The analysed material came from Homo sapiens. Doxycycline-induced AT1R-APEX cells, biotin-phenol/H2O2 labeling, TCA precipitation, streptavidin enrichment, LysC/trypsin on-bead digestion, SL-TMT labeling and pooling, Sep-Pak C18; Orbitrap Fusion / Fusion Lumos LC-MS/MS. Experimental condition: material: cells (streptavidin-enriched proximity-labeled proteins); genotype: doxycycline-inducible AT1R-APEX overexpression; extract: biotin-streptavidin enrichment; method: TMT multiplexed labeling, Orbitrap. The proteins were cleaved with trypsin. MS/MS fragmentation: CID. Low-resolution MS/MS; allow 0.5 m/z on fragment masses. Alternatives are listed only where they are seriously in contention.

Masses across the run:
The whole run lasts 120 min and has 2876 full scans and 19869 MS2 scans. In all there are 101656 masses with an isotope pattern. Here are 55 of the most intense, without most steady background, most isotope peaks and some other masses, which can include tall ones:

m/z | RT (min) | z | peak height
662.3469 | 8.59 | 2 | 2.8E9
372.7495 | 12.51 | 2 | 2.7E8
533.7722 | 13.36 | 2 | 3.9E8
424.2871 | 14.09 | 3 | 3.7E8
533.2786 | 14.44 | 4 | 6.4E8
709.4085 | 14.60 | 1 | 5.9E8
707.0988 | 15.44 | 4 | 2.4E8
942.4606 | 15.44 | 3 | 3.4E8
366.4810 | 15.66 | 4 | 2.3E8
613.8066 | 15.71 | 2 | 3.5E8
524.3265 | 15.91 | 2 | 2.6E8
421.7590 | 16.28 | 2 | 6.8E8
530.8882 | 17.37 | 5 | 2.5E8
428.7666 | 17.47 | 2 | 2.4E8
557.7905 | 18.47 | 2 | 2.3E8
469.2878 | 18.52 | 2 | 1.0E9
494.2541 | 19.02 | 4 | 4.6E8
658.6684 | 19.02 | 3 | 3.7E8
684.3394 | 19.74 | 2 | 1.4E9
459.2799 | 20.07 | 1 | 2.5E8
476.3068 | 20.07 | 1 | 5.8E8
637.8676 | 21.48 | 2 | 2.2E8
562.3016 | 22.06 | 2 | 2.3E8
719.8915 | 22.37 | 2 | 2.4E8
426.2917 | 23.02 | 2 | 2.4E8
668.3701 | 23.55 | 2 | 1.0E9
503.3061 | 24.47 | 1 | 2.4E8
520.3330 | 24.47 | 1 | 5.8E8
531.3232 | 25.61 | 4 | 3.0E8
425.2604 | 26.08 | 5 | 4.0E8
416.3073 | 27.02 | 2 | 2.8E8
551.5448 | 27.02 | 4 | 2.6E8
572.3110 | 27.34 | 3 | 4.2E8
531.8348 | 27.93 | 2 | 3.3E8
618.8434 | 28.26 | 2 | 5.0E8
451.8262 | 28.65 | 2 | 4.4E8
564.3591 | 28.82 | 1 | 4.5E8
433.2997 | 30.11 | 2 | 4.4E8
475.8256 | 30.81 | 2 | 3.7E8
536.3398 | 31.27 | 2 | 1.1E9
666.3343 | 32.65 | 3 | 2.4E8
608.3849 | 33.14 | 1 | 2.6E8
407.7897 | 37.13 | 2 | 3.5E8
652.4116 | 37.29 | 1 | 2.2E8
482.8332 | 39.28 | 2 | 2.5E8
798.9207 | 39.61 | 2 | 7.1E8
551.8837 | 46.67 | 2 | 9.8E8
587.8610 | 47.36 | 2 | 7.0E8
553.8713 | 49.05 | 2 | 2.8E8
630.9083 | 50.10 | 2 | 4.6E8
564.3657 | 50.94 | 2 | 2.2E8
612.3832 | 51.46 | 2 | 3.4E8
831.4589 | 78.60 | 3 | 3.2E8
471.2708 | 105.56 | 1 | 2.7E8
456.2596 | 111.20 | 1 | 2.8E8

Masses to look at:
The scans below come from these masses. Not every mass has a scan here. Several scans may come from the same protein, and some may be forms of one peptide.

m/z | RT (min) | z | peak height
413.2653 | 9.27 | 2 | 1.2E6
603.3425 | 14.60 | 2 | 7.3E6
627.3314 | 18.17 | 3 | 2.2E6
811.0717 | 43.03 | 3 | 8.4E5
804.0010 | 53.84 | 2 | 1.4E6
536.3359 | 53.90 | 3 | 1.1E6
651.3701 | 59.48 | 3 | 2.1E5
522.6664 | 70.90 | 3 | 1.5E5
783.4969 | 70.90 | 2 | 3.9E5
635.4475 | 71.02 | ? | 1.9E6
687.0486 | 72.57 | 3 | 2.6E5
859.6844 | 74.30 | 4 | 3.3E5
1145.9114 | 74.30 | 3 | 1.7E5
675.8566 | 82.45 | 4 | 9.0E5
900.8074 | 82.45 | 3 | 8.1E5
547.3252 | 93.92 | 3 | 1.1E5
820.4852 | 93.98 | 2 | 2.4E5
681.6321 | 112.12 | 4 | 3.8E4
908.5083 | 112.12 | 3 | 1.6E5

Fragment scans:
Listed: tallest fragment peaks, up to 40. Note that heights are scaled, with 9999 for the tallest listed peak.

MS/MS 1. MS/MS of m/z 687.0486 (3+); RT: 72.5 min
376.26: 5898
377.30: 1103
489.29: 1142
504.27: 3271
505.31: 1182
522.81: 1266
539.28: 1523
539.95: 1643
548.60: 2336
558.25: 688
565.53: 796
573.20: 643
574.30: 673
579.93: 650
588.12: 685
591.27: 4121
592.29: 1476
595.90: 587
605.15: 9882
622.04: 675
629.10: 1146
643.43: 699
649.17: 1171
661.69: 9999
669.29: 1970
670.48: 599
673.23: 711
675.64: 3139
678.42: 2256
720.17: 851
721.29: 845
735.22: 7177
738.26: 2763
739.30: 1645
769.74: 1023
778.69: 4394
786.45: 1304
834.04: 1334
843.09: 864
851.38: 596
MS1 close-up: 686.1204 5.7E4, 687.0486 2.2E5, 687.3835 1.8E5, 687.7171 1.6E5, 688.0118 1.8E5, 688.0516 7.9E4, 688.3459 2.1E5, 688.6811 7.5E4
Fragment matches: {"376.26": "y1", "504.27": "y2", "591.27": "y3", "738.26": "y4", "851.38": "y5", "649.17": "b4", "548.60": "b8++", "605.15": "b9++", "661.69": "b10++", "735.22": "b11++", "778.69": "b12++", "573.20": "y3-H2O", "574.30": "y3-NH3", "539.28": "b8-H2O++", "595.90": "b9-H2O++", "377.30": "y1 isotope", "505.31": "y2 isotope", "592.29": "y3 isotope", "739.30": "y4 isotope"}
Putative peptide: [TMT6plex]-TC[Carbamidomethyl]SAPTTFLLFSQK[TMT6plex]
How sure: very likely, 90%
From: Low-density lipoprotein receptor-related protein 6 (LRP6, O75581)

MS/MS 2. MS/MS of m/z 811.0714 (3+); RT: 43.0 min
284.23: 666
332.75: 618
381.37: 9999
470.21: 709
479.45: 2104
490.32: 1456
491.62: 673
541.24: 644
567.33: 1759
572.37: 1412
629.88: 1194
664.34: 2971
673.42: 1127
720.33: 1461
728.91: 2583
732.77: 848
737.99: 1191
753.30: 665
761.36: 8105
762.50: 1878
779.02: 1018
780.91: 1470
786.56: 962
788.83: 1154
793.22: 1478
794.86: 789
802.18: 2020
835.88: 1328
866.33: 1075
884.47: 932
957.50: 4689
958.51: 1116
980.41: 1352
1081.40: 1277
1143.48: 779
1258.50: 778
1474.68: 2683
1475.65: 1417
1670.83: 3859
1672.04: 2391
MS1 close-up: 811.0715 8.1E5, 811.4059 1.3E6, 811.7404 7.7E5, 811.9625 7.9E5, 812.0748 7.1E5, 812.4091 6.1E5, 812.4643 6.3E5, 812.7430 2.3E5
Fragment matches: {"470.21": "y4", "567.33": "y5", "284.23": "y5++", "664.34": "y6", "332.75": "y6++", "761.36": "y7", "381.37": "y7++", "957.50": "y9", "479.45": "y9++", "753.30": "b5", "866.33": "b6", "980.41": "b7", "1143.48": "b8", "572.37": "b8++", "1258.50": "b9", "629.88": "b9++", "673.42": "b10++", "1474.68": "b11", "737.99": "b11++", "786.56": "b12++", "1670.83": "b13", "835.88": "b13++", "884.47": "b14++", "728.91": "b11-H2O++", "762.50": "y7 isotope", "958.51": "y9 isotope", "1475.65": "b11 isotope"}
Putative peptide: [TMT6plex]-GYTSDLNYDSEPVPPPPTPR
How sure: near certain, 99%
From: Low-density lipoprotein receptor-related protein 6 (LRP6, O75581)

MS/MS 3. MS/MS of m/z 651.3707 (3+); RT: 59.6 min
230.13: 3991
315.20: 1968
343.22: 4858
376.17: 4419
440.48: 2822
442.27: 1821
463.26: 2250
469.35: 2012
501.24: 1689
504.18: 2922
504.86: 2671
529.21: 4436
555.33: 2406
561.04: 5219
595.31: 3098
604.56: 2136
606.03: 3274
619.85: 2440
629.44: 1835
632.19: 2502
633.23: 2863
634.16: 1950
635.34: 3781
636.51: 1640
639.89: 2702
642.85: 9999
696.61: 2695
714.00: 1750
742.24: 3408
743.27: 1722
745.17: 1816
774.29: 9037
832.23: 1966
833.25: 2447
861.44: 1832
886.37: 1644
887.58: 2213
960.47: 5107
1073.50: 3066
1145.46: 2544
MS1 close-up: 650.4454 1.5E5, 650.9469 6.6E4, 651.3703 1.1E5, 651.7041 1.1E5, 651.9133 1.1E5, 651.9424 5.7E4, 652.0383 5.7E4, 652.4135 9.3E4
Fragment matches: {"632.19": "y6", "745.17": "y7", "832.23": "y8", "1073.50": "y11", "606.03": "y12++", "833.25": "y16++", "742.24": "b5", "504.18": "b8++", "604.56": "b10++", "696.61": "b12++", "595.31": "b10-H2O++", "561.04": "y5 or b9++", "743.27": "b5 isotope"}
Putative peptide: [TMT6plex]-GQPMVHGALSLALSSVR
How sure: near certain, 99%
From: Tyrosine-protein phosphatase non-receptor type 23 (PTPN23, Q9H3S7)

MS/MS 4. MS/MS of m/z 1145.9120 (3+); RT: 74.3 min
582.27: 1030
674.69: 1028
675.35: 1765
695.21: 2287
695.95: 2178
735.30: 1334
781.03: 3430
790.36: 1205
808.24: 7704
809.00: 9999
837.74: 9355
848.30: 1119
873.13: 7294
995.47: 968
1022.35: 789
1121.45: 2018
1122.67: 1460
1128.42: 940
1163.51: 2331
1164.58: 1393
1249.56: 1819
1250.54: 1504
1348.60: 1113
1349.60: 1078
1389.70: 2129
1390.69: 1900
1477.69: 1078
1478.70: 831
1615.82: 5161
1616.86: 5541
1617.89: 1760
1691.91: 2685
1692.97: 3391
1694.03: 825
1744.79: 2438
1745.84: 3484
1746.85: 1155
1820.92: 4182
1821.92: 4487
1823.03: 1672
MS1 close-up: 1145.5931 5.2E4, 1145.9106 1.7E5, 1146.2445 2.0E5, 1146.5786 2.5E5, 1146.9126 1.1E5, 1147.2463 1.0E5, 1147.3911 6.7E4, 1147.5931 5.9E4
Fragment matches: {"735.30": "y4", "848.30": "y5", "995.47": "y6", "1163.51": "y8", "582.27": "y8++", "1389.70": "y10", "1615.82": "y12", "808.24": "y12++", "1744.79": "y13", "873.13": "y13++", "1022.35": "b7", "1121.45": "b8", "1249.56": "b9", "1348.60": "b10", "1477.69": "b11", "1691.91": "b13", "1820.92": "b14", "837.74": "b13-H2O++", "1164.58": "y8 isotope", "1250.54": "b9 isotope", "1349.60": "b10 isotope", "1390.69": "y10 isotope", "1478.70": "b11 isotope", "1616.86": "y12 isotope", "1692.97": "b13 isotope", "1821.92": "b14 isotope"}
Putative peptide: [TMT6plex]-TVQFSDDVQVETIEPEPEPAFIDEDK[TMT6plex]
How sure: very likely, 90%
From: Signal transducing adapter molecule 1 (STAM, Q92783)

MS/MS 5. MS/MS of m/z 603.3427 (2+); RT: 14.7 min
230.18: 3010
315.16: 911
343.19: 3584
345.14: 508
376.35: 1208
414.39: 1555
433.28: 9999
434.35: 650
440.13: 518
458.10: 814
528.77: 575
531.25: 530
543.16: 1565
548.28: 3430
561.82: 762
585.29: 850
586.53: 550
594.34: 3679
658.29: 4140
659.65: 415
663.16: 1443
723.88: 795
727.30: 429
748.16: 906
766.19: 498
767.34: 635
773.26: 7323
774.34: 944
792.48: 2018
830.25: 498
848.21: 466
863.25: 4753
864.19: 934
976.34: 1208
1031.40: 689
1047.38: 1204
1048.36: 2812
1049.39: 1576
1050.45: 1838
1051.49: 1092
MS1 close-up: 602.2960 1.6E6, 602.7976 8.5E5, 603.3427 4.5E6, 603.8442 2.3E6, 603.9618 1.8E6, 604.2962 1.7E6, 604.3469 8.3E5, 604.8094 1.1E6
Fragment matches: {"376.35": "y1", "433.28": "y2", "548.28": "y3", "663.16": "y4", "792.48": "y5", "863.25": "y6", "343.19": "b1", "414.39": "b2", "543.16": "b3", "658.29": "b4", "773.26": "b5", "830.25": "b6", "531.25": "y3-NH3", "315.16": "a1", "594.34": "precursor-H2O++", "434.35": "y2 isotope", "774.34": "b5 isotope", "864.19": "y6 isotope"}
Putative peptide: [TMT6plex]-IAEDDGK[TMT6plex]
How sure: near certain, 99%
From: Dystroglycan 1 (DAG1, Q14118)

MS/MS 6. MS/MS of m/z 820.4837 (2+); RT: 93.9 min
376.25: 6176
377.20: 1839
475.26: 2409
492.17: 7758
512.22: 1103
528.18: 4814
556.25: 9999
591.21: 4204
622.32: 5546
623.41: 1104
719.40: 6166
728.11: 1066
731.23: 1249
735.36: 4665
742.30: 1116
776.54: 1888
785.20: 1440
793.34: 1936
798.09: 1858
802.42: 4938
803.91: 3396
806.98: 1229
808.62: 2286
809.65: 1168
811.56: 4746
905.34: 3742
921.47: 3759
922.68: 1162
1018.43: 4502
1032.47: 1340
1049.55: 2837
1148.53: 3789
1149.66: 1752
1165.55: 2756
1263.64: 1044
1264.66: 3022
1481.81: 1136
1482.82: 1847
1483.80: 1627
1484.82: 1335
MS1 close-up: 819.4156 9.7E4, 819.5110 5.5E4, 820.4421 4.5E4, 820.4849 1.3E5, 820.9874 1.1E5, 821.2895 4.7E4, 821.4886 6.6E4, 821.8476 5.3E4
Fragment matches: {"376.25": "y1", "475.26": "y2", "622.32": "y3", "735.36": "y4", "921.47": "y5", "1049.55": "y6", "1148.53": "y7", "1263.64": "y8", "492.17": "b2", "591.21": "b3", "719.40": "b4", "905.34": "b5", "1018.43": "b6", "1165.55": "b7", "1264.66": "b8", "1032.47": "y6-NH3", "811.56": "precursor-H2O++", "623.41": "y3 isotope", "1149.66": "y7 isotope"}
Putative peptide: [TMT6plex]-FDVQWIFVK[TMT6plex]
How sure: near certain, 99%
From: YTH domain-containing family protein 1 (YTHDF1, Q9BYJ9)

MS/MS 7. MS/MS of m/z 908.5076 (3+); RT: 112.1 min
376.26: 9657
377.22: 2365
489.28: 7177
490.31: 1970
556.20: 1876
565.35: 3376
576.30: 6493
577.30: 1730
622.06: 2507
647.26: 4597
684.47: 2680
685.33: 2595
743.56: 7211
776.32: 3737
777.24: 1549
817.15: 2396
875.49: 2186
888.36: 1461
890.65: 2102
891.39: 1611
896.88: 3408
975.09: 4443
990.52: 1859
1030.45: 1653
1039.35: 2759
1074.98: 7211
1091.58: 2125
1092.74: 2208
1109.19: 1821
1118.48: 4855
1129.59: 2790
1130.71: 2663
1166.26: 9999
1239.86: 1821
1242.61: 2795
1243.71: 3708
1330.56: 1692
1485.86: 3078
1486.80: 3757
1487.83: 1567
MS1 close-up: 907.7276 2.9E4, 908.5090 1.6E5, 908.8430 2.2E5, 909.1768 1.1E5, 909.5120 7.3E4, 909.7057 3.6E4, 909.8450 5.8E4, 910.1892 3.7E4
Fragment matches: {"376.26": "y1", "489.28": "y2", "576.30": "y3", "647.26": "y4", "776.32": "y5", "875.49": "y6", "990.52": "y7", "1091.58": "y8", "556.20": "b3", "684.47": "b4", "1030.45": "b7", "1129.59": "b8", "565.35": "b8++", "1242.61": "b9", "622.06": "b9++", "1485.86": "b12", "743.56": "b12++", "817.15": "b13++", "1039.35": "b17++", "1074.98": "b18++", "1118.48": "b19++", "1109.19": "b19-H2O++", "377.22": "y1 isotope", "490.31": "y2 isotope", "577.30": "y3 isotope", "777.24": "y5 isotope"}
Putative peptide: [TMT6plex]-NLVQSMQVLSGVFTDVEASLK[TMT6plex]
How sure: near certain, 99%
From: Tyrosine-protein phosphatase non-receptor type 23 (PTPN23, Q9H3S7)

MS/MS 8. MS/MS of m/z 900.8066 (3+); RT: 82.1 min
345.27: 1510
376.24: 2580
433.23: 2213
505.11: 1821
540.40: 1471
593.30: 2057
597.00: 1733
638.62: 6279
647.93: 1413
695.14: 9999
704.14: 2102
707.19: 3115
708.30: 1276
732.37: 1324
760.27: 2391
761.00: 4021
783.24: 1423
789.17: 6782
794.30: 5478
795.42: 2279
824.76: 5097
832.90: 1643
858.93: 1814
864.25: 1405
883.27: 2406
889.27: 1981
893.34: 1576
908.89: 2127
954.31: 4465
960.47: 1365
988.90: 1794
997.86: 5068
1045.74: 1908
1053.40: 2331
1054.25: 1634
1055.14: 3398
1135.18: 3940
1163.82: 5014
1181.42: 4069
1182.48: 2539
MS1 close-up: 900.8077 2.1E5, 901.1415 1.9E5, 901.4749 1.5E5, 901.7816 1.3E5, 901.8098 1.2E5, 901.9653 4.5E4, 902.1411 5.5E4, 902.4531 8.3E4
Fragment matches: {"376.24": "y1", "433.23": "y2", "593.30": "y3", "707.19": "y4", "794.30": "y5", "893.34": "y6", "1053.40": "y7", "1181.42": "y9", "647.93": "y10++", "540.40": "b8++", "597.00": "b9++", "760.27": "b12++", "789.17": "b13++", "824.76": "b14++", "954.31": "b16++", "997.86": "b17++", "704.14": "b11++ or y11++", "988.90": "b17-NH3++ or b17-H2O++", "708.30": "y4 isotope", "795.42": "y5 isotope", "1054.25": "y7 isotope", "1182.48": "y9 isotope"}
Putative peptide: [TMT6plex]-DPHVAMQALTLLGAC[Carbamidomethyl]VSNC[Carbamidomethyl]GK[TMT6plex]
How sure: near certain, 99%
From: Signal transducing adapter molecule 1 (STAM, Q92783)

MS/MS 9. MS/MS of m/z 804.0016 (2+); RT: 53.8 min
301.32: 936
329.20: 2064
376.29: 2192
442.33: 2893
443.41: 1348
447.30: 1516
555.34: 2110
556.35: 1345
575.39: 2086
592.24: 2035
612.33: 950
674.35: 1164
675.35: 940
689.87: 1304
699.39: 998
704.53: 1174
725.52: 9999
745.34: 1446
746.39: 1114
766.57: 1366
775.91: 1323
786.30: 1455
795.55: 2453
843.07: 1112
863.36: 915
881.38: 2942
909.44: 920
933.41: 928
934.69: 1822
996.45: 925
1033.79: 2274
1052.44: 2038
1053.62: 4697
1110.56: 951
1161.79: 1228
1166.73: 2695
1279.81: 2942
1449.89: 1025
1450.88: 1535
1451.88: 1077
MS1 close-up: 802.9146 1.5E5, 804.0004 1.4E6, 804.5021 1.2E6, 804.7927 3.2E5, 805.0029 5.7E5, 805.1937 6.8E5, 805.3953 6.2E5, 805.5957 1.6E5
Fragment matches: {"376.29": "y1", "447.30": "y2", "575.39": "y3", "674.35": "y4", "745.34": "y5", "1052.44": "y8", "329.20": "b1", "442.33": "b2", "555.34": "b3", "612.33": "b4", "699.39": "b5", "933.41": "b7", "301.32": "a1"}
Putative peptide: [TMT6plex]-VLLGSYAVQAK[TMT6plex]
How sure: near certain, 99%
From: Ezrin (EZR, P15311)

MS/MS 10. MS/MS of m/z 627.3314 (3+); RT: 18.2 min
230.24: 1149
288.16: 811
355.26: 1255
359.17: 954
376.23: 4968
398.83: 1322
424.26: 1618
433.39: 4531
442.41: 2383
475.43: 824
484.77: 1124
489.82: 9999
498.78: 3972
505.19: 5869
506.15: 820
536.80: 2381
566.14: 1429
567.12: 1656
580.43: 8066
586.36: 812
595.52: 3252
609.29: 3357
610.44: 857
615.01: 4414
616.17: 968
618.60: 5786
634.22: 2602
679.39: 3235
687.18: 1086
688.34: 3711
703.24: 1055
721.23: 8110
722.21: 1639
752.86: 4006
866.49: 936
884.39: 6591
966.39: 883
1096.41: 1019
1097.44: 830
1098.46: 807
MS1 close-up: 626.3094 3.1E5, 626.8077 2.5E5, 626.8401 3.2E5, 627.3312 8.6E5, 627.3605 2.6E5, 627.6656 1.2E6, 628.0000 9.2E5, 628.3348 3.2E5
Fragment matches: {"376.23": "y1", "505.19": "y2", "634.22": "y3", "721.23": "y4", "884.39": "y5", "586.36": "y8++", "355.26": "b5++", "398.83": "b6++", "442.41": "b7++", "498.78": "b8++", "580.43": "b9++", "688.34": "b11++", "752.86": "b12++", "359.17": "y1-NH3", "703.24": "y4-H2O", "489.82": "b8-H2O++", "679.39": "b11-H2O++", "506.15": "y2 isotope", "722.21": "y4 isotope"}
Putative peptide: [TMT6plex]-AAHEASSLYSEEK[TMT6plex]
How sure: near certain, 99%
From: Tyrosine-protein phosphatase non-receptor type 23 (PTPN23, Q9H3S7)

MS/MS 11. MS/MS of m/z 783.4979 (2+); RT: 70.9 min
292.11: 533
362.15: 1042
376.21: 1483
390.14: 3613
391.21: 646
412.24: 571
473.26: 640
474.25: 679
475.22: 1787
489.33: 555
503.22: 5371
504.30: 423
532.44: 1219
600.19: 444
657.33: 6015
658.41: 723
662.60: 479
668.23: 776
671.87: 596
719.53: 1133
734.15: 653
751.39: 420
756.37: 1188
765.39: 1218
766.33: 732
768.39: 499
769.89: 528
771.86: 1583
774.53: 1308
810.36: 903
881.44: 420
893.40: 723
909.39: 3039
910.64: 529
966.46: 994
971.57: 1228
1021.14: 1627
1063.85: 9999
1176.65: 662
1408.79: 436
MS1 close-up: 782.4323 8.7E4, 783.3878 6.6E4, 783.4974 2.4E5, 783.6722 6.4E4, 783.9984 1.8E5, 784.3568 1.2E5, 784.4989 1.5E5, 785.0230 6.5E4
Fragment matches: {"376.21": "y1", "489.33": "y2", "657.33": "y4", "756.37": "y5", "966.46": "y7", "532.44": "y8++", "1176.65": "y9", "390.14": "b1", "503.22": "b2", "600.19": "b3", "810.36": "b5", "909.39": "b6", "362.15": "a1", "475.22": "a2", "881.44": "a6", "774.53": "precursor-H2O++", "391.21": "b1 isotope", "504.30": "b2 isotope", "658.41": "y4 isotope"}
Putative peptide: [TMT6plex]-C[Carbamidomethyl]LPPLVPAIK[TMT6plex]
How sure: near certain, 99%
From: Stalled ribosome sensor GCN1 (GCN1, Q92616)

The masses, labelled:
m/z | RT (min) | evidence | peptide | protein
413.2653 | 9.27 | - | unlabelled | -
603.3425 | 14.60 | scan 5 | [TMT6plex]-IAEDDGK[TMT6plex] | DAG1
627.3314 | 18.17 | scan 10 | [TMT6plex]-AAHEASSLYSEEK[TMT6plex] | PTPN23
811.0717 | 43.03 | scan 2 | [TMT6plex]-GYTSDLNYDSEPVPPPPTPR | LRP6
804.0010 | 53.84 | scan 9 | [TMT6plex]-VLLGSYAVQAK[TMT6plex] | EZR
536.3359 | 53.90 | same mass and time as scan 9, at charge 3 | [TMT6plex]-VLLGSYAVQAK[TMT6plex] | EZR
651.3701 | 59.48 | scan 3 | [TMT6plex]-GQPMVHGALSLALSSVR | PTPN23
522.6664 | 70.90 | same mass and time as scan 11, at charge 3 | [TMT6plex]-C[Carbamidomethyl]LPPLVPAIK[TMT6plex] | GCN1
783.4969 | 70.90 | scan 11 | [TMT6plex]-C[Carbamidomethyl]LPPLVPAIK[TMT6plex] | GCN1
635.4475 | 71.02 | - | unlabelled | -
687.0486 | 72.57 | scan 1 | [TMT6plex]-TC[Carbamidomethyl]SAPTTFLLFSQK[TMT6plex] | LRP6
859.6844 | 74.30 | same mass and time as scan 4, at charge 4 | [TMT6plex]-TVQFSDDVQVETIEPEPEPAFIDEDK[TMT6plex] | STAM
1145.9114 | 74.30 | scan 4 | [TMT6plex]-TVQFSDDVQVETIEPEPEPAFIDEDK[TMT6plex] | STAM
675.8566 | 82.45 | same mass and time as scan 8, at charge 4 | [TMT6plex]-DPHVAMQALTLLGAC[Carbamidomethyl]VSNC[Carbamidomethyl]GK[TMT6plex] | STAM
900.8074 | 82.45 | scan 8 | [TMT6plex]-DPHVAMQALTLLGAC[Carbamidomethyl]VSNC[Carbamidomethyl]GK[TMT6plex] | STAM
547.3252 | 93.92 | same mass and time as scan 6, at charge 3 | [TMT6plex]-FDVQWIFVK[TMT6plex] | YTHDF1
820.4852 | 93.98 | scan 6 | [TMT6plex]-FDVQWIFVK[TMT6plex] | YTHDF1
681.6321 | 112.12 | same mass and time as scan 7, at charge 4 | [TMT6plex]-NLVQSMQVLSGVFTDVEASLK[TMT6plex] | PTPN23
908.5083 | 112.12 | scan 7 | [TMT6plex]-NLVQSMQVLSGVFTDVEASLK[TMT6plex] | PTPN23

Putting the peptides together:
- Scans 1 and 2: 2 peptides of Low-density lipoprotein receptor-related protein 6 (LRP6, O75581). These scans cover residues 928-941 and 1555-1574 of its 1613 residues.
- Scans 3, 7 and 10: 3 peptides of Tyrosine-protein phosphatase non-receptor type 23 (PTPN23, Q9H3S7). These scans cover residues 364-376, 437-457 and 1308-1324 of its 1636 residues.
- Scans 4 and 8: 2 peptides of Signal transducing adapter molecule 1 (STAM, Q92783). These scans cover residues 58-78 and 281-306 of its 540 residues.